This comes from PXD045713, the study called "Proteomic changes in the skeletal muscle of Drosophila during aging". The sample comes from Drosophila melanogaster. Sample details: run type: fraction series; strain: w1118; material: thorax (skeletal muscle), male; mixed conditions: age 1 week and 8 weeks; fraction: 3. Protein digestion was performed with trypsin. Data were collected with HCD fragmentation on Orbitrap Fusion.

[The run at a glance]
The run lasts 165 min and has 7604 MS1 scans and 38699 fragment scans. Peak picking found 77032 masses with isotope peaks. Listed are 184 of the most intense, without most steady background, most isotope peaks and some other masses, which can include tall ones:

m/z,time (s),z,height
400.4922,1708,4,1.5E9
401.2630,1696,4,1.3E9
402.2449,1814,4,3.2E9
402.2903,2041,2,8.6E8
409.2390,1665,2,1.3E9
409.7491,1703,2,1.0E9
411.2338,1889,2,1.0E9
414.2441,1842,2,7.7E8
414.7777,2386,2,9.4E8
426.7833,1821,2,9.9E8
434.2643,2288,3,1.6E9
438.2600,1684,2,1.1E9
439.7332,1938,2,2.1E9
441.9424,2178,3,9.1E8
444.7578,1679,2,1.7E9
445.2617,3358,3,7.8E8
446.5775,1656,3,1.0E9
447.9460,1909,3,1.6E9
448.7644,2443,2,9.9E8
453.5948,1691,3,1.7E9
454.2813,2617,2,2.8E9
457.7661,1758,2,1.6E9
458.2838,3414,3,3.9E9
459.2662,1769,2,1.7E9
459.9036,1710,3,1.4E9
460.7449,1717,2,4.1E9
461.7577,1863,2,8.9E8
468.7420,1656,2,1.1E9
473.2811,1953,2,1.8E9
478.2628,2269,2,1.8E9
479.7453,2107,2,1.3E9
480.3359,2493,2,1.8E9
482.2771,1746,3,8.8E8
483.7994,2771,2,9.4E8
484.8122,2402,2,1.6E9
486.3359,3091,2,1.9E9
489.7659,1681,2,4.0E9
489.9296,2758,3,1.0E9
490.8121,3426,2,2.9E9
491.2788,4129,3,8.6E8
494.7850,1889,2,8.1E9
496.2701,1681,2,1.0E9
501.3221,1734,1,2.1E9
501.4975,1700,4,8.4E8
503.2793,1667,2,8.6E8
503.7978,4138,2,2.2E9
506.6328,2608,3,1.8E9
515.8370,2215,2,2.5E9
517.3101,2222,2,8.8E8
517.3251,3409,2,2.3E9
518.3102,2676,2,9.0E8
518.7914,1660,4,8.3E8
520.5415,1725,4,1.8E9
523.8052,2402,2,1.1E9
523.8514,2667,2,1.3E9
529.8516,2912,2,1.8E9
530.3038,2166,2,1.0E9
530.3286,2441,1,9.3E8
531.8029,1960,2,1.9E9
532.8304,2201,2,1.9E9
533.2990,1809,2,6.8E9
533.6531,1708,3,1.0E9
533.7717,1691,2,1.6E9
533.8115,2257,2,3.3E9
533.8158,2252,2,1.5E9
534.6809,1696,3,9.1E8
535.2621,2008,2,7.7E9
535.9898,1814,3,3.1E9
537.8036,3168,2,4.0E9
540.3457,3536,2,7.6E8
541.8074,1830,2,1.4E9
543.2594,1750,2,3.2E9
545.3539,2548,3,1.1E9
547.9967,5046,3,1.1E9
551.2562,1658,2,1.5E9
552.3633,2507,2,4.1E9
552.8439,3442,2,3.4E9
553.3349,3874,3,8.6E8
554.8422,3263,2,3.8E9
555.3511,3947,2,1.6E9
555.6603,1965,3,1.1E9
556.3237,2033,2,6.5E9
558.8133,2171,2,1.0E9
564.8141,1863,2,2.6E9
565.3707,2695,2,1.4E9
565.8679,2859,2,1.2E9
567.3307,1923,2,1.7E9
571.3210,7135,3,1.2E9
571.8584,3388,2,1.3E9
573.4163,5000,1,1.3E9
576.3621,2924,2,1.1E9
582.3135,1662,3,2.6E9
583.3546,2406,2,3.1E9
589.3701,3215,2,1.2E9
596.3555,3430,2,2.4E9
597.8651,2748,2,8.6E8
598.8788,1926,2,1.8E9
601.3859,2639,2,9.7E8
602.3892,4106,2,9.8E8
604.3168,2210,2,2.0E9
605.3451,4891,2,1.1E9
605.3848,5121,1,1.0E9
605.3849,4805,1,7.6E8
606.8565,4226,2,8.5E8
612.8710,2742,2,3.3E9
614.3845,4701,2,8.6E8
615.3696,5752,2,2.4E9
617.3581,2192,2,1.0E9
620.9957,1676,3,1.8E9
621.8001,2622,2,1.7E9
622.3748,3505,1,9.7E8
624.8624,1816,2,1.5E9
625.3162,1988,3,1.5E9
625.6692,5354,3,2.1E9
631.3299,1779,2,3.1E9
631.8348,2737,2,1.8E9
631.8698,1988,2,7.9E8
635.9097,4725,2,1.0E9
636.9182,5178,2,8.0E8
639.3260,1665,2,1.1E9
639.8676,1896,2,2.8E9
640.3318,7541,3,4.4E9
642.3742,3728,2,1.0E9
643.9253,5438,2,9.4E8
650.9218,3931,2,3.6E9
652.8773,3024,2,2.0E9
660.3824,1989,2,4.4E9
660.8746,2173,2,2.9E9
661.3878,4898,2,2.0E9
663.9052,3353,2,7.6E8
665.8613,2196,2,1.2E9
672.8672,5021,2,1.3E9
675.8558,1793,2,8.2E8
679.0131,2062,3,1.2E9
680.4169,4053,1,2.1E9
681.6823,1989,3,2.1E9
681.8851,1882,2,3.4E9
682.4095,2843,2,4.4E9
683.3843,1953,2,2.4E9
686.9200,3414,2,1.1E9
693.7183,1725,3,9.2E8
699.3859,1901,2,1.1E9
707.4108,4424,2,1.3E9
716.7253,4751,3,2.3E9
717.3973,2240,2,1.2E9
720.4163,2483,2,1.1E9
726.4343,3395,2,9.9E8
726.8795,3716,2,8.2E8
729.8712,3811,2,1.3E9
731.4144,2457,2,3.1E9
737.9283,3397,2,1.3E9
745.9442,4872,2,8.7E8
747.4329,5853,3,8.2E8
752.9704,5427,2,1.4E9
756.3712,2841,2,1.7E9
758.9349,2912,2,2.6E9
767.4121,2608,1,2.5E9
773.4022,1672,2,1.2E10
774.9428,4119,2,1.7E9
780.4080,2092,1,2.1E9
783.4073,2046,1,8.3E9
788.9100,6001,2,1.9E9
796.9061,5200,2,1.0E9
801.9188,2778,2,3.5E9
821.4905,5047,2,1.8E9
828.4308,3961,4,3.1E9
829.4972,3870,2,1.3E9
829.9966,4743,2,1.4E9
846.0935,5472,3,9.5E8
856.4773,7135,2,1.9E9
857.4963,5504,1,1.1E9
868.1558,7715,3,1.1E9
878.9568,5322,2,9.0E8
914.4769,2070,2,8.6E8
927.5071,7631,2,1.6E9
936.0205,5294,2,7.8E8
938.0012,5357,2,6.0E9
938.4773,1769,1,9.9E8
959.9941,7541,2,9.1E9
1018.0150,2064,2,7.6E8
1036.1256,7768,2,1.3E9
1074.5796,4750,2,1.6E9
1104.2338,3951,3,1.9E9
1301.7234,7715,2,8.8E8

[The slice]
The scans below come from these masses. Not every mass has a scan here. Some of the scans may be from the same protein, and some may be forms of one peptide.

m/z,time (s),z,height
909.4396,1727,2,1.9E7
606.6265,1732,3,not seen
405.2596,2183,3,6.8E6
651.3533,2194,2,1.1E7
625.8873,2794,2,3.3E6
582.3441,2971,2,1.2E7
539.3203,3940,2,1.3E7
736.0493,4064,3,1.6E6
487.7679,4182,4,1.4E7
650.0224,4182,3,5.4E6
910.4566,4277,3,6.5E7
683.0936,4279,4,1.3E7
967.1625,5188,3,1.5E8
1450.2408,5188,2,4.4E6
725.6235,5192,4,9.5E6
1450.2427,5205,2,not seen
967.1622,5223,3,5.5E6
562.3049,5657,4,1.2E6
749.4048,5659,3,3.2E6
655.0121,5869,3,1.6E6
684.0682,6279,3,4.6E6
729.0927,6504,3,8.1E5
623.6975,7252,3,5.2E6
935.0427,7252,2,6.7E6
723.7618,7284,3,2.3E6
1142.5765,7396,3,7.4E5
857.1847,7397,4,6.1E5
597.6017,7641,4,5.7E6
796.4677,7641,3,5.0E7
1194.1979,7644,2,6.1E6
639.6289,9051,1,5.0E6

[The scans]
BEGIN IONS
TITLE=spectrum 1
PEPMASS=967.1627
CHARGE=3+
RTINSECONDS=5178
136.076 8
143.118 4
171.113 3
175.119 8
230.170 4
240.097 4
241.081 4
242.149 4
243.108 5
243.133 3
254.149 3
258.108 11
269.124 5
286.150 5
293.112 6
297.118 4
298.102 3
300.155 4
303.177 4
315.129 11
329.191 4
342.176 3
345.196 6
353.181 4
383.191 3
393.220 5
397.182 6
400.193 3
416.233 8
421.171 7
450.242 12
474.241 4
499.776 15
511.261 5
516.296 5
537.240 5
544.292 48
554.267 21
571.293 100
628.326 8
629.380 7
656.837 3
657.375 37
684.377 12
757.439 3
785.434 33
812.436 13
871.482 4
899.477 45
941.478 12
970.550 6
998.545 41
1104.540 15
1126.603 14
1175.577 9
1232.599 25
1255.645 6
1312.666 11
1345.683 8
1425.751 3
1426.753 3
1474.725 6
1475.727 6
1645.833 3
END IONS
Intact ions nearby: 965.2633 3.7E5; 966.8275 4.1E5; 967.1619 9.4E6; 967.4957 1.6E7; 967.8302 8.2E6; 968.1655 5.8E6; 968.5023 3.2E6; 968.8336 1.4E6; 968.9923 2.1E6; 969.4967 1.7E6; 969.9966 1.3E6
Proposed peptide: [TMT6plex]-DAQIQNVQEGIELGAYEQIPGNQR (confidence 99%)
Source protein: Uncharacterized protein, isoform A (Dmel\CG17127, Q9VKQ2)
Fragment ions:
136.076 immonium Y
143.118 internal GI-CO
171.113 internal GI
175.119 y(1)
230.170 cleaved tag
240.097 internal QE-H2O
242.149 internal QI
243.108 internal QN
243.133 internal IE
258.108 internal QE
269.124 internal PGN
286.150 y(5)++
293.112 internal YE
297.118 internal QEG-H2O
300.155 internal EGI
303.177 y(2)
315.129 internal QEG
342.176 internal QNV
345.196 b(1)
397.182 internal PGNQ
400.193 y(3)-NH3
416.233 b(2)
421.171 internal YEQ
474.241 y(4)
516.296 a(3)
544.292 b(3)
554.267 y(5)-NH3
571.293 y(5)
629.380 a(4)
657.375 b(4)
684.377 y(6)
757.439 a(5)
785.434 b(5)
812.436 y(7)
871.482 a(6)
899.477 b(6)
941.478 y(8)
970.550 a(7)
998.545 b(7)
1104.540 y(9)
1126.603 b(8)
1175.577 y(10)
1232.599 y(11)
1255.645 b(9)
1312.666 b(10)
1345.683 y(12)
1425.751 b(11)
1426.753 b(11) iso1
1474.725 y(13)
1475.727 y(13) iso1

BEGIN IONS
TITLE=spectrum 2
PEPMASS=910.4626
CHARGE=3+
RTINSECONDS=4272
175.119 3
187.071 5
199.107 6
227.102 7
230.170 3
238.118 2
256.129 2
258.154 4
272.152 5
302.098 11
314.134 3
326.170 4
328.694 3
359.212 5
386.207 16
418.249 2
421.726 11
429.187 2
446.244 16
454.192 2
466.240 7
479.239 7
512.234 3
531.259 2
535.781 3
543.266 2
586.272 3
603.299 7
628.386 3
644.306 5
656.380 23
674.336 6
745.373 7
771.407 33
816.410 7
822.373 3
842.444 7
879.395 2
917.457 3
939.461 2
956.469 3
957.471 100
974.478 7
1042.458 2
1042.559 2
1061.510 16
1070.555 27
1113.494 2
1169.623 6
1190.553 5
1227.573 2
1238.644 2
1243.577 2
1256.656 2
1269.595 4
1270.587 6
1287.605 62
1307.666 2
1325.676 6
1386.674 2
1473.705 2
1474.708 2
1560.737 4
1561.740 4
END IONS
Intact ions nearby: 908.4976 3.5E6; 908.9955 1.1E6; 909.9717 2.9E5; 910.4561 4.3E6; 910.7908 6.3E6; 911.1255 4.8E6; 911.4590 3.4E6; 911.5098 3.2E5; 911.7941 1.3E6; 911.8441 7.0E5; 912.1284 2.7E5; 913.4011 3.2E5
Proposed peptide: [TMT6plex]-ESPLDADLVSSVPESGTAAAHGYAR (confidence 90%)
Source protein: Amidophosphoribosyltransferase (Prat2, Q967S0)
Fragment ions:
175.119 y(1)
187.071 internal DA
199.107 internal PE-CO
227.102 internal PE
230.170 cleaved tag
302.098 internal DAD
314.134 internal PES
326.170 internal PLD
359.212 b(1)
418.249 a(2)
429.187 internal AHGY
446.244 b(2)
466.240 y(4)
512.234 internal PLDAD
531.259 y(11)++
586.272 y(5)-NH3
603.299 y(5)
628.386 a(4)
644.306 y(13)++
656.380 b(4)
674.336 y(6)
745.373 y(7)
771.407 b(5)
816.410 y(8)
842.444 b(6)
917.457 y(9)
939.461 b(7)-H2O
956.469 y(10)-H2O
957.471 b(7)
974.478 y(10)
1042.559 a(8)
1061.510 y(11)
1070.555 b(8)
1169.623 b(9)
1190.553 y(12)
1238.644 b(10)-H2O
1256.656 b(10)
1269.595 y(13)-H2O
1270.587 y(13)-NH3
1287.605 y(13)
1325.676 b(11)-H2O
1386.674 y(14)
1473.705 y(15)
1474.708 y(15) iso1
1560.737 y(16)
1561.740 y(16) iso1

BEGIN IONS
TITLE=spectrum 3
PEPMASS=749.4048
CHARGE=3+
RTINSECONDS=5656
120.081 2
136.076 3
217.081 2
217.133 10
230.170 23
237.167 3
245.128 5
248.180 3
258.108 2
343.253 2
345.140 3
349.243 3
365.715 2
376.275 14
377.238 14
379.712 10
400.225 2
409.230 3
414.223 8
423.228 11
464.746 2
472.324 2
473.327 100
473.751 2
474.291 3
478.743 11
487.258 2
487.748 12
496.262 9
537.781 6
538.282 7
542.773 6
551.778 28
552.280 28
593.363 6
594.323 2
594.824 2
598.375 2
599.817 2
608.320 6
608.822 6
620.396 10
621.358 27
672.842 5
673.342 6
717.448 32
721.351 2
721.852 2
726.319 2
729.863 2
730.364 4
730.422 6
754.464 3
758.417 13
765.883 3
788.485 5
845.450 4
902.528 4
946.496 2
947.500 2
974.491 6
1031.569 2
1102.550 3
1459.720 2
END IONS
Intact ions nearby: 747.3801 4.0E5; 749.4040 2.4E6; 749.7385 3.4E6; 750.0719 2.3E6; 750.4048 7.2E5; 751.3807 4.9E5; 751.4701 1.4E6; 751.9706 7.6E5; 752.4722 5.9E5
Proposed peptide: [TMT6plex]-FPFHSEQLENAPFPK[TMT6plex] (confidence 99%)
Source protein: Exocyst complex component 6 (Sec15, Q9VDE6)
Fragment ions:
120.081 immonium F
217.081 internal SE
217.133 internal PF-CO
230.170 cleaved tag
237.167 y(2)++
245.128 internal PF
258.108 internal EQ
345.140 internal SEQ
349.243 a(1)
376.275 y(1)
377.238 b(1)
379.712 b(4)++
414.223 b(5)-H2O++
423.228 b(5)++
473.327 y(2)
474.291 b(2)
478.743 b(6)-H2O++
487.748 b(6)++
542.773 b(7)-H2O++
551.778 b(7)++
552.280 b(7)++ iso1
593.363 a(3)
608.320 b(8)++
608.822 b(8)++ iso1
620.396 y(3)
621.358 b(3)
672.842 b(9)++
673.342 b(9)++ iso1
717.448 y(4)
721.351 b(10)-NH3++
721.852 b(10)-NH3++ iso1
726.319 internal PFHSEQ
729.863 b(10)++
730.422 a(4)
758.417 b(4)
788.485 y(5)
845.450 b(5)
902.528 y(6)
946.496 a(6)
947.500 a(6) iso1
974.491 b(6)
1031.569 y(7)
1102.550 b(7)

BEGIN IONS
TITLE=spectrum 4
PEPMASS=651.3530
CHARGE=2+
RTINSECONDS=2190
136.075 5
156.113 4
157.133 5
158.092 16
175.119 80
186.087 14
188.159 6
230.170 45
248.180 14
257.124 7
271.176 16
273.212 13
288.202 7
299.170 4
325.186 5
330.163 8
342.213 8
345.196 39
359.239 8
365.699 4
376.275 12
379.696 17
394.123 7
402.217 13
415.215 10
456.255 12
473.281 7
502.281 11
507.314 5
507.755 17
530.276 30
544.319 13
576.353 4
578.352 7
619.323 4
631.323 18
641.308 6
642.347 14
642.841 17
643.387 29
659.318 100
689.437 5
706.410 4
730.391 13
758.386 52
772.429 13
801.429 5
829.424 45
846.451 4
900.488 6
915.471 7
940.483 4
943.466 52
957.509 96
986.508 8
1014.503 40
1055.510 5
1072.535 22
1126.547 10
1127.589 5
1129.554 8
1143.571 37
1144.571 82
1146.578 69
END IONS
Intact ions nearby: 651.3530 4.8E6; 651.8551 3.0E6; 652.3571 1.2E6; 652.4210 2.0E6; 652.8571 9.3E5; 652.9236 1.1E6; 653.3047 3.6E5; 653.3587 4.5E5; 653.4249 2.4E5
Proposed peptide: [TMT6plex]-DGQEVANALR (confidence 99%)
Source protein: Beta galactosidase, isoform A (Gal, Q9VMJ5)
Fragment ions:
158.092 y(1)-NH3
175.119 y(1)
186.087 internal GQ
230.170 cleaved tag
257.124 internal ANA
271.176 y(2)-NH3
288.202 y(2)
299.170 internal NAL
342.213 y(3)-NH3
345.196 b(1)
359.239 y(3)
402.217 b(2)
456.255 y(4)-NH3
473.281 y(4)
502.281 a(3)
530.276 b(3)
544.319 y(5)
631.323 a(4)
641.308 b(4)-H2O
642.347 parent-H2O++
642.841 parent-NH3++
643.387 y(6)
659.318 b(4)
730.391 a(5)
758.386 b(5)
772.429 y(7)
801.429 a(6)
829.424 b(6)
900.488 y(8)
915.471 a(7)
940.483 y(9)-NH3
943.466 b(7)
957.509 y(9)
986.508 a(8)
1014.503 b(8)
1127.589 b(9)

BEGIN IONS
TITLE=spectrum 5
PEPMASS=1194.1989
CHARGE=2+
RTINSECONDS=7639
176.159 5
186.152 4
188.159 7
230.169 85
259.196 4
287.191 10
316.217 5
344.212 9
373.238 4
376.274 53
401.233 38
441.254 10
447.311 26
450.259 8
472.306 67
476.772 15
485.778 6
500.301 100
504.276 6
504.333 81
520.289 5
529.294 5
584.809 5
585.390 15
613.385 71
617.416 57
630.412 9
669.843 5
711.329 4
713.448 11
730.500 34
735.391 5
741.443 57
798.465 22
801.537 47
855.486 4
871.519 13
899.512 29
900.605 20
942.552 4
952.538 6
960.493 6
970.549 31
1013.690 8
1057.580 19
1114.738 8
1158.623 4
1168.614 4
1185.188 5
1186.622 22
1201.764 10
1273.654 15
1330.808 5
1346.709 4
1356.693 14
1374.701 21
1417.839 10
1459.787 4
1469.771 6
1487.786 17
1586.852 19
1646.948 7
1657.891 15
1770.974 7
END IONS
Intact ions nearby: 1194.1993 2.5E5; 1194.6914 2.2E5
Proposed peptide: [TMT6plex]-GGGVIQGTASESTLVALLGAK[TMT6plex] (confidence 99%)
Source protein: Aromatic-L-amino-acid decarboxylase (Ddc, P05031)
Fragment ions:
230.169 cleaved tag
259.196 a(1)
287.191 b(1)
316.217 a(2)
344.212 b(2)
373.238 a(3)
376.274 y(1)
401.233 b(3)
447.311 y(2)
472.306 a(4)
500.301 b(4)
504.333 y(3)
585.390 a(5)
613.385 b(5)
617.416 y(4)
713.448 a(6)
730.500 y(5)
741.443 b(6)
798.465 b(7)
801.537 y(6)
871.519 a(8)
899.512 b(8)
900.605 y(7)
942.552 a(9)
952.538 b(9)-H2O
970.549 b(9)
1013.690 y(8)
1057.580 b(10)
1114.738 y(9)
1158.623 a(11)
1168.614 b(11)-H2O
1185.188 parent-H2O++
1186.622 b(11)
1201.764 y(10)
1273.654 b(12)
1330.808 y(11)
1346.709 a(13)
1356.693 b(13)-H2O
1374.701 b(13)
1417.839 y(12)
1459.787 a(14)
1469.771 b(14)-H2O
1487.786 b(14)
1586.852 b(15)
1646.948 y(15)
1657.891 b(16)
1770.974 b(17)

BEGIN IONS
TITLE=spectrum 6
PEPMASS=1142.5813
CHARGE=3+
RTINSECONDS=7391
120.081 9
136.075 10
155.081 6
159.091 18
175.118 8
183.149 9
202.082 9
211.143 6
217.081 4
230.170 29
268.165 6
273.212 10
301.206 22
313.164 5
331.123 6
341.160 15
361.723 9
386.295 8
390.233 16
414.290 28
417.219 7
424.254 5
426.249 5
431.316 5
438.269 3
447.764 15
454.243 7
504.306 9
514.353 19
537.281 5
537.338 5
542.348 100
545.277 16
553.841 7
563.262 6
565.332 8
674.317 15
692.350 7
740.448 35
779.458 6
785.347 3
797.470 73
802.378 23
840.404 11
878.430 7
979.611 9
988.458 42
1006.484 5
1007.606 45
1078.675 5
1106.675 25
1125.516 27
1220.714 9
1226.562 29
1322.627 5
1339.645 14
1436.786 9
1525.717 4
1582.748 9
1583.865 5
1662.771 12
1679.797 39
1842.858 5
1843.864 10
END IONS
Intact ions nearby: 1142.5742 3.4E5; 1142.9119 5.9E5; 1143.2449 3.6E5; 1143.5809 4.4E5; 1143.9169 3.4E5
Proposed peptide: [TMT6plex]-ALQPTGPLVNSEFYPGWLTHWQEQNQR (confidence 99%)
Source protein: Beta galactosidase, isoform A (Gal, Q9VMJ5)
Fragment ions:
120.081 immonium F
136.075 immonium Y
155.081 internal GP
159.091 immonium W
175.118 y(1)
183.149 internal PL-CO
202.082 internal NS
211.143 internal PL
217.081 internal SE
230.170 cleaved tag
268.165 internal GPL
273.212 a(1)
301.206 b(1)
331.123 internal NSE
341.160 internal PGW
386.295 a(2)
414.290 b(2)
417.219 y(3)
424.254 internal PLVN
454.243 internal PGWL
514.353 a(3)
542.348 b(3)
545.277 y(4)
563.262 y(8)++
565.332 internal PTGPLV
674.317 y(5)
692.350 internal PGWLTH
740.448 b(5)
779.458 b(6)-H2O
785.347 y(6)-NH3
797.470 b(6)
802.378 y(6)
840.404 y(13)++
979.611 a(8)
988.458 y(7)
1007.606 b(8)
1078.675 a(9)
1106.675 b(9)
1125.516 y(8)
1220.714 b(10)
1226.562 y(9)
1322.627 y(10)-NH3
1339.645 y(10)
1436.786 b(12)
1525.717 y(11)
1582.748 y(12)
1583.865 b(13)
1662.771 y(13)-NH3
1679.797 y(13)
1842.858 y(14)
1843.864 y(14) iso1

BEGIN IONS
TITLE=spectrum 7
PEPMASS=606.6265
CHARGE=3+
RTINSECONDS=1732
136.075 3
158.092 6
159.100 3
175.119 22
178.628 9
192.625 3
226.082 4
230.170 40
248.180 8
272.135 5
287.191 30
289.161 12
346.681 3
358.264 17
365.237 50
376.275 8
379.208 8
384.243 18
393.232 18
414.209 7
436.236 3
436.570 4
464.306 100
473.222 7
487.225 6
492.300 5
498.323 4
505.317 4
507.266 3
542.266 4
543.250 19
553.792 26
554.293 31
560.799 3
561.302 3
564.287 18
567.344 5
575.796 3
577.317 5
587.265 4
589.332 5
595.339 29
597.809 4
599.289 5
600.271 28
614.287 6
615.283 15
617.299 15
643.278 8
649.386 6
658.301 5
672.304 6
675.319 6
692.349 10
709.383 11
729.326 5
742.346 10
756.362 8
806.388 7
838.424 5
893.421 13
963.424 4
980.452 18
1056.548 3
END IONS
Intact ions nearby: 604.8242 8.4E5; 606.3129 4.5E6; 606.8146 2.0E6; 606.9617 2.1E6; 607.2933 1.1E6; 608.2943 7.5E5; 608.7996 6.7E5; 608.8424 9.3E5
Proposed peptide: [TMT6plex]-GPPNNESSNQGQGFR (confidence 99%)
Source protein: FI21105p1 (CG7903-RA, M4YQ43)
Fragment ions:
158.092 y(1)-NH3
175.119 y(1)
230.170 cleaved tag
287.191 b(1)
346.681 y(6)++
379.208 y(3)
384.243 b(2)
507.266 y(4)
564.287 y(5)
567.344 a(4)
595.339 b(4)
675.319 y(6)-NH3
692.349 y(6)
709.383 b(5)
806.388 y(7)
838.424 b(6)
893.421 y(8)
963.424 y(9)-NH3
980.452 y(9)

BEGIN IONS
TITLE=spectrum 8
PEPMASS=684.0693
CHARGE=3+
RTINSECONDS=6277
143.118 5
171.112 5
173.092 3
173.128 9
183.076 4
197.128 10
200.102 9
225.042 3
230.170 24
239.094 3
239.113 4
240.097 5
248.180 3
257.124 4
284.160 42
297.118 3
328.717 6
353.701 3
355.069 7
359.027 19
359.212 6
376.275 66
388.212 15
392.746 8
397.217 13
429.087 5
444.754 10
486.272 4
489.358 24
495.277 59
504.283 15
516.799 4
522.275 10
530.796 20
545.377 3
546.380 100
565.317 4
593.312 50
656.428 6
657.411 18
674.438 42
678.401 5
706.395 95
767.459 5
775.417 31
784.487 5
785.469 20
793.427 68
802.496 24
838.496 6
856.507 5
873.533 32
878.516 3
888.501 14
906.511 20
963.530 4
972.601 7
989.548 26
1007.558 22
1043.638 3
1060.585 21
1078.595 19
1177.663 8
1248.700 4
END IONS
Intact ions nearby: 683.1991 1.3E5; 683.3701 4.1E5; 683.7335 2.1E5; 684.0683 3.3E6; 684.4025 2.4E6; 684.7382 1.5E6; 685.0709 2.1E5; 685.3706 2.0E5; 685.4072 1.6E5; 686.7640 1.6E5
Proposed peptide: [TMT6plex]-EYAISLTAVAQQGLK[TMT6plex] (confidence 99%)
Source protein: Tyrosine-protein kinase Fer (FER, P18106)
Fragment ions:
143.118 internal AV-CO
171.112 internal AV
173.092 internal TA
200.102 internal AQ
230.170 cleaved tag
257.124 internal QQ
359.212 b(1)
376.275 y(1)
489.358 y(2)
522.275 b(2)
546.380 y(3)
565.317 a(3)
593.312 b(3)
656.428 y(4)-H2O
657.411 y(4)-NH3
674.438 y(4)
678.401 a(4)
706.395 b(4)
775.417 b(5)-H2O
785.469 y(5)-NH3
793.427 b(5)
802.496 y(5)
856.507 y(6)-NH3
873.533 y(6)
878.516 a(6)
888.501 b(6)-H2O
906.511 b(6)
972.601 y(7)
989.548 b(7)-H2O
1007.558 b(7)
1043.638 y(8)
1060.585 b(8)-H2O
1078.595 b(8)
1177.663 b(9)
1248.700 b(10)

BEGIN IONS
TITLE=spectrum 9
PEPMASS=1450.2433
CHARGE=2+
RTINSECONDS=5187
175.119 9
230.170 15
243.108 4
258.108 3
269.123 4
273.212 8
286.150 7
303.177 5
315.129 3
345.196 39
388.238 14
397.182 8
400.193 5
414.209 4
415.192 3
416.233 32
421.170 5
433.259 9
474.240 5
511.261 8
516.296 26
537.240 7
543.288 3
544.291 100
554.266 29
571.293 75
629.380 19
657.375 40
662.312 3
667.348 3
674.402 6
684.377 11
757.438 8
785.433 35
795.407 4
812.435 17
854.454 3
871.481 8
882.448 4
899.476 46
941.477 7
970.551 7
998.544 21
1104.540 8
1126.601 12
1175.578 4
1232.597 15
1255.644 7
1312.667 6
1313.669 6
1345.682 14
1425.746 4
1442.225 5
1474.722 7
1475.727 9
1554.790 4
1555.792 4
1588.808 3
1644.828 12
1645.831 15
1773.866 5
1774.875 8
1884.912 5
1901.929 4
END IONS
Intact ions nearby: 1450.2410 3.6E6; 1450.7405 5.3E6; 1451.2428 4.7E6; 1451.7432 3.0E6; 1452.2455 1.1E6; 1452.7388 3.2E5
The same neutral mass as scan 1, at another charge and at about the same time. Recurring here: scan 1's y(6), y(7), y(8), y(9), y(10), y(11), y(12) and y(13).
Proposed peptide: [TMT6plex]-DAQIQNVQEGIELGAYEQIPGNQR (confidence 99%)
Source protein: Uncharacterized protein, isoform A (Dmel\CG17127, Q9VKQ2)
Fragment ions:
175.119 y(1)
230.170 cleaved tag
243.108 internal QN
258.108 internal QE
269.123 internal PGN
286.150 y(2)-NH3
303.177 y(2)
315.129 internal QEG
345.196 b(1)
388.238 a(2)
397.182 internal PGNQ
400.193 y(3)-NH3
416.233 b(2)
421.170 internal YEQ
474.240 y(4)
516.296 a(3)
544.291 b(3)
554.266 y(5)-NH3
571.293 y(5)
629.380 a(4)
657.375 b(4)
667.348 y(6)-NH3
684.377 y(6)
757.438 a(5)
785.433 b(5)
795.407 y(7)-NH3
812.435 y(7)
871.481 a(6)
882.448 b(6)-NH3
899.476 b(6)
941.477 y(8)
970.551 a(7)
998.544 b(7)
1104.540 y(9)
1126.601 b(8)
1175.578 y(10)
1232.597 y(11)
1255.644 b(9)
1312.667 b(10)
1313.669 b(10) iso1
1345.682 y(12)
1425.746 b(11)
1474.722 y(13)
1475.727 y(13) iso1
1554.790 b(12)
1555.792 b(12) iso1
1644.828 y(15)
1645.831 y(15) iso1
1773.866 y(16)
1774.875 y(16) iso1
1884.912 y(17)-NH3
1901.929 y(17)

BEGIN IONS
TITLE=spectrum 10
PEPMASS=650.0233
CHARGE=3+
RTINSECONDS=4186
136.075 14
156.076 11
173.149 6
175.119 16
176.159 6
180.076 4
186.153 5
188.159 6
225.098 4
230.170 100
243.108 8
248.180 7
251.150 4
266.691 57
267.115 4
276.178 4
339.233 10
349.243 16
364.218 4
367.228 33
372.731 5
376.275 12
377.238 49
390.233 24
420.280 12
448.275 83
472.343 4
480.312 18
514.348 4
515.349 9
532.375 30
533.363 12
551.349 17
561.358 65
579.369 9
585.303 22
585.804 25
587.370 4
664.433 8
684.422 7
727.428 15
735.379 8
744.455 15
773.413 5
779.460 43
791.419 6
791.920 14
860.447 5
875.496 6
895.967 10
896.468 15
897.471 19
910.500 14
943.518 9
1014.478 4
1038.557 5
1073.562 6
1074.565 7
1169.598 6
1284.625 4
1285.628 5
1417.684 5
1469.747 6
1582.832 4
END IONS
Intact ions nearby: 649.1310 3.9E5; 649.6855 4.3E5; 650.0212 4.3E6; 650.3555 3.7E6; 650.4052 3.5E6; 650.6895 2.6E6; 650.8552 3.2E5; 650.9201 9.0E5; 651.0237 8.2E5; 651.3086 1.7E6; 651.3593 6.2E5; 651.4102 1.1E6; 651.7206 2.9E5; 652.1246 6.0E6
Proposed peptide: [TMT6plex]-HLALDMYMPDK[TMT6plex]R (confidence 99%)
Source protein: Large ribosomal subunit protein uL6 (RpL9, P50882)
Fragment ions:
136.075 immonium Y
175.119 y(1)
230.170 cleaved tag
266.691 y(2)++
276.178 b(3)++
339.233 a(1)
364.218 y(4)-NH3++
367.228 b(1)
372.731 y(4)++
390.233 b(5)++
480.312 b(2)
515.349 y(2)-NH3
532.375 y(2)
551.349 b(3)
585.303 y(7)++
585.804 y(7)++ iso1
664.433 b(4)
727.428 y(4)-NH3
744.455 y(4)
779.460 b(5)
791.419 y(11)++
875.496 y(5)
910.500 b(6)
1038.557 y(6)
1073.562 b(7)
1074.565 b(7) iso1
1169.598 y(7)
1284.625 y(8)
1285.628 y(8) iso1

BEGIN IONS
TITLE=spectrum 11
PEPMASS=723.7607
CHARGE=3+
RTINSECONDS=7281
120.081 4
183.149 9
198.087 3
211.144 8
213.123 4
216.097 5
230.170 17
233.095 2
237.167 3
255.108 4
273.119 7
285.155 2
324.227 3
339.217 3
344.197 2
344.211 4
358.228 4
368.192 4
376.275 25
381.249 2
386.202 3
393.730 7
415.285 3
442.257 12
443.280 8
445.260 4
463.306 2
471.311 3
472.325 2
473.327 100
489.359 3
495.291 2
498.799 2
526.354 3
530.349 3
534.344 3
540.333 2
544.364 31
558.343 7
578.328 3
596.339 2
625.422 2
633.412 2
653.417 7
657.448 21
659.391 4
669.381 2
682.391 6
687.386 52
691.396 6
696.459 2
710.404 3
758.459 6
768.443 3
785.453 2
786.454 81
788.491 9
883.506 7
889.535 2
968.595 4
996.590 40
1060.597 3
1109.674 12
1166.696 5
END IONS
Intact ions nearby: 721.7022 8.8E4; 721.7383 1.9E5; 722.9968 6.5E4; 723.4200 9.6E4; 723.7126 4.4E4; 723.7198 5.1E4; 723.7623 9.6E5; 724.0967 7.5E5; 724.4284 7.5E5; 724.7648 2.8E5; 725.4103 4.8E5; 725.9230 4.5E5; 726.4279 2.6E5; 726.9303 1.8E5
Proposed peptide: [TMT6plex]-QSIEVPIIGNTMLAPK[TMT6plex] (confidence 99%)
Source protein: Nuclear pore membrane glycoprotein 210 (Gp210, A1Z6H7)
Fragment ions:
183.149 internal PI-CO
198.087 internal NT-H2O
211.144 internal PI
216.097 internal NT
230.170 cleaved tag
233.095 internal TM
237.167 y(2)++
255.108 internal GNT-H2O
273.119 internal GNT
285.155 internal IGN
324.227 internal PII
358.228 b(1)
376.275 y(1)
381.249 internal PIIG
386.202 internal IGNT
445.260 b(2)
473.327 y(2)
495.291 internal PIIGN
526.354 y(3)-H2O
530.349 a(3)
540.333 b(3)-H2O
544.364 y(3)
558.343 b(3)
596.339 internal PIIGNT
657.448 y(4)
659.391 a(4)
669.381 b(4)-H2O
687.386 b(4)
758.459 a(5)
768.443 b(5)-H2O
786.454 b(5)
788.491 y(5)
883.506 b(6)
889.535 y(6)
968.595 a(7)
996.590 b(7)
1060.597 y(8)
1109.674 b(8)
1166.696 b(9)

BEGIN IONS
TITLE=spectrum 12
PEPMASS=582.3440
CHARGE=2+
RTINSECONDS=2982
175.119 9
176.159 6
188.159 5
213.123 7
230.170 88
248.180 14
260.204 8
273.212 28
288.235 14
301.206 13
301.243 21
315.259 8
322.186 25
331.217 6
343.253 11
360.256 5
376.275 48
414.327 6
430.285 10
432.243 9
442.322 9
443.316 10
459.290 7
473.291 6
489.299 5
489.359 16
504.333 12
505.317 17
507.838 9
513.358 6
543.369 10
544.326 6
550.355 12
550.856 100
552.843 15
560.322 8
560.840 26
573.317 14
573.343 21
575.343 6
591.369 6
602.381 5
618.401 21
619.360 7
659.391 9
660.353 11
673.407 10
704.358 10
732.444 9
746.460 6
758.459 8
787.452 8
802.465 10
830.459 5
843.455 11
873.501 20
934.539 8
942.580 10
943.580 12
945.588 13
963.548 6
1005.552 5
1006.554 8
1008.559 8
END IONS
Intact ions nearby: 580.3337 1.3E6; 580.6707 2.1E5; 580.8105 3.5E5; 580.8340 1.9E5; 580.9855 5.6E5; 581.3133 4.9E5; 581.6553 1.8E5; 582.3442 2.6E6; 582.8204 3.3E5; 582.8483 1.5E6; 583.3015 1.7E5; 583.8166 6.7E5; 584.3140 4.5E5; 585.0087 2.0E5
Proposed peptide: not identified

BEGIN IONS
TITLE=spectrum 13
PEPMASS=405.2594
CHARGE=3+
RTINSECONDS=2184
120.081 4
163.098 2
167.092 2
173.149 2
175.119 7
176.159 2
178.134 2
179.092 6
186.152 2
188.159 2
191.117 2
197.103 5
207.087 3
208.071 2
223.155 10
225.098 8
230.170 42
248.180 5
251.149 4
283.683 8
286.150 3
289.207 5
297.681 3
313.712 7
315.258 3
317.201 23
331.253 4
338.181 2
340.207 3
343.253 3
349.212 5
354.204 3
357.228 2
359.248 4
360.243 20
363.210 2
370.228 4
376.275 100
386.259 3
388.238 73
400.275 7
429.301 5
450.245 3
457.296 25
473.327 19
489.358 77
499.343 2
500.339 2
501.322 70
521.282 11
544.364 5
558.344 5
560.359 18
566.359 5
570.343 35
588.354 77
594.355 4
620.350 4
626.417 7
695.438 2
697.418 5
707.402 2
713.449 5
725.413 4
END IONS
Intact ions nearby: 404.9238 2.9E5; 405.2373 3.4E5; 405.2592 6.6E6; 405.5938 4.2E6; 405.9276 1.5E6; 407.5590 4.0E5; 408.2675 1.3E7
Proposed peptide: [TMT6plex]-SALSHIK[TMT6plex] (confidence 80%) / [TMT6plex]-SALSHLK[TMT6plex] (confidence 20%)
Source protein: Eukaryotic translation initiation factor 5B (eIF5B, Q9NJH7)
Fragment ions for the leading candidate:
197.103 internal SH-CO
207.087 internal SH-H2O
223.155 internal HI-CO
225.098 internal SH
230.170 cleaved tag
251.149 internal HI
289.207 a(1)
313.712 y(3)++
317.201 b(1)
338.181 internal LSH
354.204 b(5)-H2O++
357.228 y(4)++
359.248 y(1)-NH3
360.243 a(2)
363.210 b(5)++
370.228 b(2)-H2O
376.275 y(1)
388.238 b(2)
473.327 a(3)
489.358 y(2)
501.322 b(3)
560.359 a(4)
570.343 b(4)-H2O
588.354 b(4)
626.417 y(3)
695.438 y(4)-H2O
697.418 a(5)
707.402 b(5)-H2O
713.449 y(4)
725.413 b(5)

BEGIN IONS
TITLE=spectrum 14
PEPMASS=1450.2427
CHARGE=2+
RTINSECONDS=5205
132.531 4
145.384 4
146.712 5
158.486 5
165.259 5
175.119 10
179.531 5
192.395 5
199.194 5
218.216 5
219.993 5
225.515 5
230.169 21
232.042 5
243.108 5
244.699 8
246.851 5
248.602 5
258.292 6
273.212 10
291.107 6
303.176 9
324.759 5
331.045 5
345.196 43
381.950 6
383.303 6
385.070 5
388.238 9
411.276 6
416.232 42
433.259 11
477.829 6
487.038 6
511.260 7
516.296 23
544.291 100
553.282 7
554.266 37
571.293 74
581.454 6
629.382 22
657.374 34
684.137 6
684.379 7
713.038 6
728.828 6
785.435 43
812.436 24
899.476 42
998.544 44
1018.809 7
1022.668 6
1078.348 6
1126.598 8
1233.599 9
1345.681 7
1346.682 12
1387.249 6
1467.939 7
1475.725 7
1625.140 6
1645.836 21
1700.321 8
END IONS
The same precursor as scan 9 and at about the same time. The peaks in common include scan 9's b(7), b(8), y(1), y(2), y(5), y(6), y(7) and y(12).
Proposed peptide: [TMT6plex]-DAQIQNVQEGIELGAYEQIPGNQR (confidence 99%)
Source protein: Uncharacterized protein, isoform A (Dmel\CG17127, Q9VKQ2)
Fragment ions:
175.119 y(1)
230.169 cleaved tag
243.108 internal QN
303.176 y(2)
345.196 b(1)
388.238 a(2)
416.232 b(2)
516.296 a(3)
544.291 b(3)
554.266 y(5)-NH3
571.293 y(5)
629.382 a(4)
657.374 b(4)
684.379 y(6)
785.435 b(5)
812.436 y(7)
899.476 b(6)
998.544 b(7)
1126.598 b(8)
1345.681 y(12)

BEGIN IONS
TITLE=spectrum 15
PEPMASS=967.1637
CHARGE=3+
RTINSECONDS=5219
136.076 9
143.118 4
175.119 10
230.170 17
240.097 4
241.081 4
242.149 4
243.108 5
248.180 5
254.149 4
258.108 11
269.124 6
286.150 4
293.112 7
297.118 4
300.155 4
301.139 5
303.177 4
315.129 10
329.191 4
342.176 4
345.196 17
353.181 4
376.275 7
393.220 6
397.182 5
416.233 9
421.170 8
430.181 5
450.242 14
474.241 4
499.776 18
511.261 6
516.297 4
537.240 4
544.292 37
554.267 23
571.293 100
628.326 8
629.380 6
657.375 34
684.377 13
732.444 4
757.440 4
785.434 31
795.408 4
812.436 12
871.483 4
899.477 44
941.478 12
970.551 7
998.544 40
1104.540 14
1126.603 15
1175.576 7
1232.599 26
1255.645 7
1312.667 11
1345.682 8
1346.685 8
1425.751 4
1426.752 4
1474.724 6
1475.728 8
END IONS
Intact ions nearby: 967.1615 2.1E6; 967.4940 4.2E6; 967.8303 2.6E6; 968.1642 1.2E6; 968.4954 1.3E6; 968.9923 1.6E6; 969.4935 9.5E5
Same neutral mass as scan 14, in a different charge state and at about the same time. Shared peaks include that scan's b(7), b(8), y(1), y(2), y(5), y(6), y(7) and y(12).
Proposed peptide: [TMT6plex]-DAQIQNVQEGIELGAYEQIPGNQR (confidence 99%)
Source protein: Uncharacterized protein, isoform A (Dmel\CG17127, Q9VKQ2)
Fragment ions:
136.076 immonium Y
175.119 y(1)
230.170 cleaved tag
240.097 internal QE-H2O
242.149 internal QI
243.108 internal QN
258.108 internal QE
269.124 internal PGN
286.150 y(5)++
293.112 internal YE
297.118 internal QEG-H2O
300.155 internal EGI
303.177 y(2)
315.129 internal QEG
342.176 internal QNV
345.196 b(1)
397.182 internal PGNQ
416.233 b(2)
421.170 internal YEQ
474.241 y(4)
516.297 a(3)
544.292 b(3)
554.267 y(5)-NH3
571.293 y(5)
629.380 a(4)
657.375 b(4)
684.377 y(6)
757.440 a(5)
785.434 b(5)
795.408 y(7)-NH3
812.436 y(7)
871.483 a(6)
899.477 b(6)
941.478 y(8)
970.551 a(7)
998.544 b(7)
1104.540 y(9)
1126.603 b(8)
1175.576 y(10)
1232.599 y(11)
1255.645 b(9)
1312.667 b(10)
1345.682 y(12)
1346.685 y(12) iso1
1425.751 b(11)
1426.752 b(11) iso1
1474.724 y(13)
1475.728 y(13) iso1

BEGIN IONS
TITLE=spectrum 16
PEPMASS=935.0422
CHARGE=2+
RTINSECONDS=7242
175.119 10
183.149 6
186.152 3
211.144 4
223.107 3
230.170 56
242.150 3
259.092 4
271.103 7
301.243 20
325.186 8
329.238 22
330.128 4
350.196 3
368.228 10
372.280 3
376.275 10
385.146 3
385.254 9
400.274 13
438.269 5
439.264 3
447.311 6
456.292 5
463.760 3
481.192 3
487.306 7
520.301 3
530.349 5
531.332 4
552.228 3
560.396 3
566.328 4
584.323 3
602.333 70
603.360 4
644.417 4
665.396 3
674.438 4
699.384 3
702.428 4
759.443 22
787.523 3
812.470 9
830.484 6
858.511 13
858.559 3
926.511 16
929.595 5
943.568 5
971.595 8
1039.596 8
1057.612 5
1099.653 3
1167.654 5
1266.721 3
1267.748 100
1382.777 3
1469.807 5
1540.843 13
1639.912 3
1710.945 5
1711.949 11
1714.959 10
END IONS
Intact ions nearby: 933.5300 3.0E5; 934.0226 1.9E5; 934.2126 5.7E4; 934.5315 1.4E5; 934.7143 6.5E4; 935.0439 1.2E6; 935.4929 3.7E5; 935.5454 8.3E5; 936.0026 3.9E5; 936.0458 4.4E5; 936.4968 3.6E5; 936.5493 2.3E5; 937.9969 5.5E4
Proposed peptide: [TMT6plex]-VASDPLNIQVFAPIR (confidence 99%)
Source protein: Nuclear pore membrane glycoprotein 210 (Gp210, A1Z6H7)
Fragment ions:
175.119 y(1)
183.149 internal PL-CO
211.144 internal PL
230.170 cleaved tag
242.150 internal IQ
301.243 a(1)
325.186 internal PLN
329.238 b(1)
368.228 y(3)-NH3
372.280 a(2)
385.254 y(3)
400.274 b(2)
438.269 internal PLNI
439.264 y(4)-NH3
456.292 y(4)
487.306 b(3)
566.328 internal PLNIQ
584.323 b(4)-H2O
602.333 b(4)
603.360 y(5)
665.396 internal PLNIQV
699.384 b(5)
702.428 y(6)
812.470 b(6)
830.484 y(7)
926.511 b(7)
943.568 y(8)
1039.596 b(8)
1057.612 y(9)
1167.654 b(9)
1266.721 b(10)
1267.748 y(11)
1382.777 y(12)
1469.807 y(13)
1540.843 y(14)

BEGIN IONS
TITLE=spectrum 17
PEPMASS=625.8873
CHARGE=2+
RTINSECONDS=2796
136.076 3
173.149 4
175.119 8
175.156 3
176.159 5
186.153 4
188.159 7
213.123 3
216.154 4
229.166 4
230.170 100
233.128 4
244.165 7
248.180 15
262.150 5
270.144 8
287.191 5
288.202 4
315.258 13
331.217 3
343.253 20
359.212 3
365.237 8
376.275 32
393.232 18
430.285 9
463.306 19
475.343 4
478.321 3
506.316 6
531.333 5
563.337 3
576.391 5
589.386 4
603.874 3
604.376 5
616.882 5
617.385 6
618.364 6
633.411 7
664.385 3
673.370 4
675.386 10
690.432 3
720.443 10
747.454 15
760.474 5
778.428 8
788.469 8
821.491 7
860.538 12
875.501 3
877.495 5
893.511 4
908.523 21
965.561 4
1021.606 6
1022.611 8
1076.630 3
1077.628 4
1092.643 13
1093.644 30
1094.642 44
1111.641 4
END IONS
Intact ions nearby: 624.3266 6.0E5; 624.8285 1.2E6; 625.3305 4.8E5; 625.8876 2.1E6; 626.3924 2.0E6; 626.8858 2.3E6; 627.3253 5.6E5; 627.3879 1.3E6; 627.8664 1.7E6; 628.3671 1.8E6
Proposed peptide: [TMT6plex]-LSTSGISK[TMT6plex] (confidence 98%)
Source protein: I[[h]] channel, isoform E (Ih, A1Z9N7)
Fragment ions:
230.170 cleaved tag
315.258 a(1)
343.253 b(1)
376.275 y(1)
430.285 b(2)
463.306 y(2)
531.333 b(3)
576.391 y(3)
616.882 parent-H2O++
617.385 parent-H2O++ iso1
618.364 b(4)
633.411 y(4)
675.386 b(5)
720.443 y(5)
760.474 a(6)
788.469 b(6)
821.491 y(6)
875.501 b(7)
908.523 y(7)
Probably co-isolated: [TMT6plex]-YIGTNVK[TMT6plex] (2+), giving y(2) 475.343, b(2) 506.316, b(3) 563.337, y(3) 589.386, b(4) 664.385, y(4) 690.432, y(5) 747.454, b(5) 778.428, y(6) 860.538, b(6) 877.495

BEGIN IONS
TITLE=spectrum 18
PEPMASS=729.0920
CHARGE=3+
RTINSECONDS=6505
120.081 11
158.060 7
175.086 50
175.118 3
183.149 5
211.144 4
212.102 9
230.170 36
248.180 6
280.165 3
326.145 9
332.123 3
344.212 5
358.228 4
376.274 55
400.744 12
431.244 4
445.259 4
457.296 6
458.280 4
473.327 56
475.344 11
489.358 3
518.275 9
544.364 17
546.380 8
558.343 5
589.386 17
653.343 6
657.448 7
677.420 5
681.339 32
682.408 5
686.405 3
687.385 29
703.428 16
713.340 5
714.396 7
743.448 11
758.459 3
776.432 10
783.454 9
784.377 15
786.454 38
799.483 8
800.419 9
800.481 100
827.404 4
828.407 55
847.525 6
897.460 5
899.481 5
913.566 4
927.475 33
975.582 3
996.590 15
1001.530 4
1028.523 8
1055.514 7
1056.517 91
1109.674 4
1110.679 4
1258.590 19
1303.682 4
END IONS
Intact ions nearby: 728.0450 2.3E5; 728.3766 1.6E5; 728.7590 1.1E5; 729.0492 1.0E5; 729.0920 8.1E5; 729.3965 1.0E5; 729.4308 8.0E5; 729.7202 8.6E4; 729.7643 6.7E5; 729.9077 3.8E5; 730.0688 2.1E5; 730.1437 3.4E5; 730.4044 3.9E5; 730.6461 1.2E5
Relative to scan 11, the neutral mass is about 15.99 Da heavier. Shared peaks include scan 11's b(4), b(5), b(7), b(8), y(1), y(2), y(3) and y(4).
Proposed peptide: [TMT6plex]-QSIEVPIIGNTM[Oxidation]LAPK[TMT6plex] (confidence 99%)
Source protein: Nuclear pore membrane glycoprotein 210 (Gp210, A1Z6H7)
Fragment ions:
230.170 cleaved tag
358.228 b(1)
376.274 y(1)
445.259 b(2)
473.327 y(2)
544.364 y(3)
558.343 b(3)
657.448 y(4)
687.385 b(4)
758.459 a(5)
786.454 b(5)
996.590 b(7)
1109.674 b(8)
1110.679 b(8) iso1

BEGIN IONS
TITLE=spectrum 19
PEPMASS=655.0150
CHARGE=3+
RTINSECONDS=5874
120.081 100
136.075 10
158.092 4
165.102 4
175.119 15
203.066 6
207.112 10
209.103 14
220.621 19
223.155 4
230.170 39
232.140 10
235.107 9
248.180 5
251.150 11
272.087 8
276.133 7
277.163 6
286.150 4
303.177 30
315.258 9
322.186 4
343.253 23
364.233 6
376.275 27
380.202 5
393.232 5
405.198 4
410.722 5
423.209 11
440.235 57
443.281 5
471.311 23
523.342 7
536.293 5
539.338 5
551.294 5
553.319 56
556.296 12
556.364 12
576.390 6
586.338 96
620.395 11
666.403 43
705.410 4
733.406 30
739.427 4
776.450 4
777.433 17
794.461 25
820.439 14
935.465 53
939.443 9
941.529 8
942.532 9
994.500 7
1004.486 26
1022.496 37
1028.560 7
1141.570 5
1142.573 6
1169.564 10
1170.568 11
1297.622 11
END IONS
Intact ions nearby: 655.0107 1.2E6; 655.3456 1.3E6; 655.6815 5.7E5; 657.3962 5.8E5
Proposed peptide: [TMT6plex]-LQDFSDSFQILHAGR (confidence 99%)
Source protein: I[[h]] channel, isoform E (Ih, A1Z9N7)
Fragment ions:
120.081 immonium F
158.092 y(1)-NH3
175.119 y(1)
203.066 internal SD
207.112 internal FS-CO
209.103 internal HA
220.621 y(4)++
223.155 internal LH-CO
230.170 cleaved tag
232.140 y(2)
235.107 internal FS
251.150 internal LH
276.133 internal FQ
277.163 y(5)++
286.150 y(3)-NH3
303.177 y(3)
315.258 a(1)
322.186 internal LHA
343.253 b(1)
364.233 internal ILH
423.209 y(4)-NH3
440.235 y(4)
471.311 b(2)
536.293 y(5)-NH3
553.319 y(5)
586.338 b(3)
666.403 y(6)
705.410 a(4)
733.406 b(4)
777.433 y(7)-NH3
794.461 y(7)
820.439 b(5)
935.465 b(6)
941.529 y(8)
942.532 y(8) iso1
994.500 a(7)
1004.486 b(7)-H2O
1022.496 b(7)
1028.560 y(9)
1141.570 a(8)
1142.573 a(8) iso1
1169.564 b(8)
1170.568 b(8) iso1
1297.622 b(9)

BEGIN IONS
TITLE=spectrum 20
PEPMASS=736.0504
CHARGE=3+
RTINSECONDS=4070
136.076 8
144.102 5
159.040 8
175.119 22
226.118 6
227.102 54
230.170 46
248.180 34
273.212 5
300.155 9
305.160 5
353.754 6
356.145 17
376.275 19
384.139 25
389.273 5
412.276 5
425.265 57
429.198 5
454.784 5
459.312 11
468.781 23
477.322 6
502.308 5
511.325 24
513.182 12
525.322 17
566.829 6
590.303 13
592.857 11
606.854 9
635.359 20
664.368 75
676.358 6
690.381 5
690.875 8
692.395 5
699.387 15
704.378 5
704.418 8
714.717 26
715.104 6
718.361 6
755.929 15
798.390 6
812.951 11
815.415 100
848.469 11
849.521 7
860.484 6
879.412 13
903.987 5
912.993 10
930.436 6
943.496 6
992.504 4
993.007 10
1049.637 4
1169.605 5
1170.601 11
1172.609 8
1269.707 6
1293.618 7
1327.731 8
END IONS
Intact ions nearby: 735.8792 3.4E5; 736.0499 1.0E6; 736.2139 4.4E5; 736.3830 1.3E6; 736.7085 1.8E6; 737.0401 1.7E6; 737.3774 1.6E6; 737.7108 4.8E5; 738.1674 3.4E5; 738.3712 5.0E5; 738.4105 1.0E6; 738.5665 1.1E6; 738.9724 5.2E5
Proposed peptide: [TMT6plex]-K[TMT6plex]FDSLYDPQGGM[Oxidation]AFR (confidence 90%)
Source protein: Putative OPA3-like protein CG13603 (CG13601, Q9VCG3)
Fragment ions:
136.076 immonium Y
175.119 y(1)
230.170 cleaved tag
305.160 y(2)-NH3
425.265 b(3)++
468.781 b(4)++
525.322 b(5)++
590.303 y(6)-CH4SO
606.854 b(6)++
664.368 b(7)++
704.378 b(8)-NH3++
714.717 parent-CH4SO+++
718.361 y(7)-CH4SO
815.415 y(8)-CH4SO
849.521 b(3)
879.412 y(8)
930.436 y(9)-CH4SO
1049.637 b(5)
1293.618 y(12)-CH4SO
1327.731 b(7)

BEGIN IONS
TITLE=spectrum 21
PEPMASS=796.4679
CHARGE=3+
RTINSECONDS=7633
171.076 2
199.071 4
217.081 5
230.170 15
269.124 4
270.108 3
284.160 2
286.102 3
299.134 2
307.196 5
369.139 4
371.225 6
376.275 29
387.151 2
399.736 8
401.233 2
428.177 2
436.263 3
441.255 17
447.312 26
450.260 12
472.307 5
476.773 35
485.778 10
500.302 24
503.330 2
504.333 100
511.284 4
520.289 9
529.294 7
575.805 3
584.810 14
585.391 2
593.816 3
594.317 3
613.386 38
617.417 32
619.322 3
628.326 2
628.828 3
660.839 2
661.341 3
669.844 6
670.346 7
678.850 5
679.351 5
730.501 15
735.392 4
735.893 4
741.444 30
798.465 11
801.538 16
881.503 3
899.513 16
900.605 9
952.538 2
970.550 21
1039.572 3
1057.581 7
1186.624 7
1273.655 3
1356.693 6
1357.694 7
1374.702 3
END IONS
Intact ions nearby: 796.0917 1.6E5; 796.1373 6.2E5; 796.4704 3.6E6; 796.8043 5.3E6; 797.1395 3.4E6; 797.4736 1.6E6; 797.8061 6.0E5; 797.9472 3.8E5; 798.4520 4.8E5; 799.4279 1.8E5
The same neutral mass as scan 5, in a different charge state and at about the same time. The peaks in common include that scan's b(13), y(1), y(2), y(3), y(4), y(5), y(6) and y(7).
Proposed peptide: [TMT6plex]-GGGVIQGTASESTLVALLGAK[TMT6plex] (confidence 99%)
Source protein: Aromatic-L-amino-acid decarboxylase (Ddc, P05031)
Fragment ions:
199.071 internal SE-H2O
217.081 internal SE
230.170 cleaved tag
376.275 y(1)
401.233 b(3)
447.312 y(2)
472.307 a(4)
500.302 b(4)
504.333 y(3)
585.391 a(5)
613.386 b(5)
617.417 y(4)
730.501 y(5)
741.444 b(6)
798.465 b(7)
801.538 y(6)
881.503 b(8)-H2O
899.513 b(8)
900.605 y(7)
952.538 b(9)-H2O
970.550 b(9)
1039.572 b(10)-H2O
1057.581 b(10)
1186.624 b(11)
1273.655 b(12)
1356.693 b(13)-H2O
1357.694 b(13)-H2O iso1
1374.702 b(13)

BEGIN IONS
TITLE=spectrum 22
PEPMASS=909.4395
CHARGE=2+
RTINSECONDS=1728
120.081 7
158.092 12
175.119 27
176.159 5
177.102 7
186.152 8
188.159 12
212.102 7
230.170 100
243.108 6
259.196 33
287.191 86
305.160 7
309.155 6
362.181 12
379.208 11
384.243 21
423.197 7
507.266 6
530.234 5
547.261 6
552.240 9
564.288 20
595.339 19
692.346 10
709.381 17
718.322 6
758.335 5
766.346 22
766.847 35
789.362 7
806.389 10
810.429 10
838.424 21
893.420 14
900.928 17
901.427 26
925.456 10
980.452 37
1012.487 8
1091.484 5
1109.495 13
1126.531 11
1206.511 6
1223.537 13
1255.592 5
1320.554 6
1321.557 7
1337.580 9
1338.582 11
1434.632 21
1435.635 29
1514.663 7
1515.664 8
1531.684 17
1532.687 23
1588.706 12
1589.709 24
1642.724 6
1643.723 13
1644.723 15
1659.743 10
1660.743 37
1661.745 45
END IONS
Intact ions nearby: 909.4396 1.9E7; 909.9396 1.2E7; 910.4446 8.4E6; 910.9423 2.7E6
Same neutral mass as scan 7, at another charge and at about the same time. Shared peaks include scan 7's y(1), y(3), y(4), y(5), y(6), y(7), y(8) and y(9).
Proposed peptide: [TMT6plex]-GPPNNESSNQGQGFR (confidence 99%)
Source protein: FI21105p1 (CG7903-RA, M4YQ43)
Fragment ions:
120.081 immonium F
158.092 y(1)-NH3
175.119 y(1)
212.102 internal PN
230.170 cleaved tag
243.108 internal NQ
259.196 a(1)
287.191 b(1)
305.160 y(2)-NH3
309.155 internal PPN
362.181 y(3)-NH3
379.208 y(3)
384.243 b(2)
423.197 internal PPNN
507.266 y(4)
547.261 y(5)-NH3
552.240 internal PPNNE
564.288 y(5)
595.339 b(4)
692.346 y(6)
709.381 b(5)
766.346 y(14)++
766.847 y(14)++ iso1
789.362 y(7)-NH3
806.389 y(7)
810.429 a(6)
838.424 b(6)
893.420 y(8)
900.928 parent-NH3++
901.427 parent-NH3++ iso1
925.456 b(7)
980.452 y(9)
1012.487 b(8)
1091.484 y(10)-H2O
1109.495 y(10)
1126.531 b(9)
1206.511 y(11)-NH3
1223.537 y(11)
1320.554 y(12)-NH3
1321.557 y(12)-NH3 iso1
1337.580 y(12)
1338.582 y(12) iso1
1434.632 y(13)
1435.635 y(13) iso1
1514.663 y(14)-NH3
1515.664 y(14)-NH3 iso1
1531.684 y(14)
1532.687 y(14) iso1

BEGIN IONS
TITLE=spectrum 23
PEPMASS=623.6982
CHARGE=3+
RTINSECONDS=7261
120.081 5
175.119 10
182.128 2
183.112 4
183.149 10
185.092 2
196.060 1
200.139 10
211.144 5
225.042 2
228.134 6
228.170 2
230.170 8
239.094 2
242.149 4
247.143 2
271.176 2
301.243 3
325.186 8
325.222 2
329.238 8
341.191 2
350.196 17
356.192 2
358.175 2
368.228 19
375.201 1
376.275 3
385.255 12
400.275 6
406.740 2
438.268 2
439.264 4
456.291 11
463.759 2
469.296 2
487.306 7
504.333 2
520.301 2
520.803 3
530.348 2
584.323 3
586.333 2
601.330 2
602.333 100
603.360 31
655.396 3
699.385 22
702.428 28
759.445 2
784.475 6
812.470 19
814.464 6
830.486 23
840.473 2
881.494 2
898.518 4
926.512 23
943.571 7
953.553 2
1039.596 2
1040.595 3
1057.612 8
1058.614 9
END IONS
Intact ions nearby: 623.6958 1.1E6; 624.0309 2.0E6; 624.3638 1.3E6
The same neutral mass as scan 16, at another charge and at about the same time. Shared peaks include scan 16's y(1), y(3), y(4), y(5), y(6), y(7), y(8) and y(9).
Proposed peptide: [TMT6plex]-VASDPLNIQVFAPIR (confidence 99%)
Source protein: Nuclear pore membrane glycoprotein 210 (Gp210, A1Z6H7)
Fragment ions:
120.081 immonium F
175.119 y(1)
183.149 internal PL-CO
200.139 internal LN-CO
211.144 internal PL
228.134 internal LN
230.170 cleaved tag
242.149 internal IQ
247.143 internal VF
271.176 y(2)-NH3
301.243 a(1)
325.186 internal PLN
329.238 b(1)
356.192 internal NIQ
368.228 y(3)-NH3
375.201 internal QVF
385.255 y(3)
400.275 b(2)
438.268 internal PLNI
439.264 y(4)-NH3
456.291 y(4)
469.296 b(3)-H2O
487.306 b(3)
584.323 b(4)-H2O
586.333 y(5)-NH3
602.333 b(4)
603.360 y(5)
699.385 b(5)
702.428 y(6)
784.475 a(6)
812.470 b(6)
830.486 y(7)
898.518 a(7)
926.512 b(7)
943.571 y(8)
1039.596 b(8)
1040.595 y(9)-NH3
1057.612 y(9)
1058.614 y(9) iso1

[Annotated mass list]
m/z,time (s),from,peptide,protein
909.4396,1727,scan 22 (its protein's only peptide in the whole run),[TMT6plex]-GPPNNESSNQGQGFR,FI21105p1 (M4YQ43) (rests on one peptide)
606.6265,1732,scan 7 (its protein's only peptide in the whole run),[TMT6plex]-GPPNNESSNQGQGFR,FI21105p1 (M4YQ43) (rests on one peptide)
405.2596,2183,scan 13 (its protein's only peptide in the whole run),[TMT6plex]-SALSHIK[TMT6plex] (I or L uncertain),eIF5B (rests on one peptide)
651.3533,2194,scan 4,[TMT6plex]-DGQEVANALR,Gal
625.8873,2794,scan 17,[TMT6plex]-LSTSGISK[TMT6plex],"I[[h]] channel, isoform E (A1Z9N7)"
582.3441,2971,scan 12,unknown,-
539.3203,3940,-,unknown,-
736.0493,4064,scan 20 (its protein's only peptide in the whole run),[TMT6plex]-K[TMT6plex]FDSLYDPQGGM[Oxidation]AFR,CG13601 (rests on one peptide)
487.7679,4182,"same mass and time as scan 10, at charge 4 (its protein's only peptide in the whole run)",[TMT6plex]-HLALDMYMPDK[TMT6plex]R,RpL9 (rests on one peptide)
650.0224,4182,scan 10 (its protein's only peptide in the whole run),[TMT6plex]-HLALDMYMPDK[TMT6plex]R,RpL9 (rests on one peptide)
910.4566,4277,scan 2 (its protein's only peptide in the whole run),[TMT6plex]-ESPLDADLVSSVPESGTAAAHGYAR,Prat2 (rests on one peptide)
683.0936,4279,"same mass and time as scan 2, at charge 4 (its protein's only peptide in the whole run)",[TMT6plex]-ESPLDADLVSSVPESGTAAAHGYAR,Prat2 (rests on one peptide)
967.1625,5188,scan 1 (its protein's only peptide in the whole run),[TMT6plex]-DAQIQNVQEGIELGAYEQIPGNQR,"Uncharacterized protein, isoform A (Q9VKQ2) (rests on one peptide)"
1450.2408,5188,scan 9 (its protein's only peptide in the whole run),[TMT6plex]-DAQIQNVQEGIELGAYEQIPGNQR,"Uncharacterized protein, isoform A (Q9VKQ2) (rests on one peptide)"
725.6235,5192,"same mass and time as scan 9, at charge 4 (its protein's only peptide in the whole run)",[TMT6plex]-DAQIQNVQEGIELGAYEQIPGNQR,"Uncharacterized protein, isoform A (Q9VKQ2) (rests on one peptide)"
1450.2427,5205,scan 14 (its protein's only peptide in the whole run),[TMT6plex]-DAQIQNVQEGIELGAYEQIPGNQR,"Uncharacterized protein, isoform A (Q9VKQ2) (rests on one peptide)"
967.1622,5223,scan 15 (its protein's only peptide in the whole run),[TMT6plex]-DAQIQNVQEGIELGAYEQIPGNQR,"Uncharacterized protein, isoform A (Q9VKQ2) (rests on one peptide)"
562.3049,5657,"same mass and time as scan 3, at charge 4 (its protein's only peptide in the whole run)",[TMT6plex]-FPFHSEQLENAPFPK[TMT6plex],Sec15 (rests on one peptide)
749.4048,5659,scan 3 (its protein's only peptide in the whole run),[TMT6plex]-FPFHSEQLENAPFPK[TMT6plex],Sec15 (rests on one peptide)
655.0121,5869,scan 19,[TMT6plex]-LQDFSDSFQILHAGR,"I[[h]] channel, isoform E (A1Z9N7)"
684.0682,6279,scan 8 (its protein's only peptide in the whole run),[TMT6plex]-EYAISLTAVAQQGLK[TMT6plex],FER (rests on one peptide)
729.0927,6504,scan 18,[TMT6plex]-QSIEVPIIGNTM[Oxidation]LAPK[TMT6plex],Gp210
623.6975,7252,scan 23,[TMT6plex]-VASDPLNIQVFAPIR,Gp210
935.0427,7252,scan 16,[TMT6plex]-VASDPLNIQVFAPIR,Gp210
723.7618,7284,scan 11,[TMT6plex]-QSIEVPIIGNTMLAPK[TMT6plex],Gp210
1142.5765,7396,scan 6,[TMT6plex]-ALQPTGPLVNSEFYPGWLTHWQEQNQR,Gal
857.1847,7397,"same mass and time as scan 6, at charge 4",[TMT6plex]-ALQPTGPLVNSEFYPGWLTHWQEQNQR,Gal
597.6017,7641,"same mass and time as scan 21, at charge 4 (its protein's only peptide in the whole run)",[TMT6plex]-GGGVIQGTASESTLVALLGAK[TMT6plex],Ddc (rests on one peptide)
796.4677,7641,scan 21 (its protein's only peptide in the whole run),[TMT6plex]-GGGVIQGTASESTLVALLGAK[TMT6plex],Ddc (rests on one peptide)
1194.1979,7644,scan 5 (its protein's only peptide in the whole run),[TMT6plex]-GGGVIQGTASESTLVALLGAK[TMT6plex],Ddc (rests on one peptide)
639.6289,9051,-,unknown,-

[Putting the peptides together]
- Scans 4 and 6: 2 peptides of Beta galactosidase, isoform A (Gal, Q9VMJ5). These scans cover residues 272-298 and 300-309 of its 672 residues.
- Scans 11, 16, 18 and 23: 2 peptides of Nuclear pore membrane glycoprotein 210 (Gp210, A1Z6H7). These scans cover residues 1059-1073 and 1742-1757 of its 1876 residues.
- Scans 17 and 19: 2 peptides of I[[h]] channel, isoform E (Ih, A1Z9N7). These scans cover residues 113-120 and 857-871 of its 1327 residues.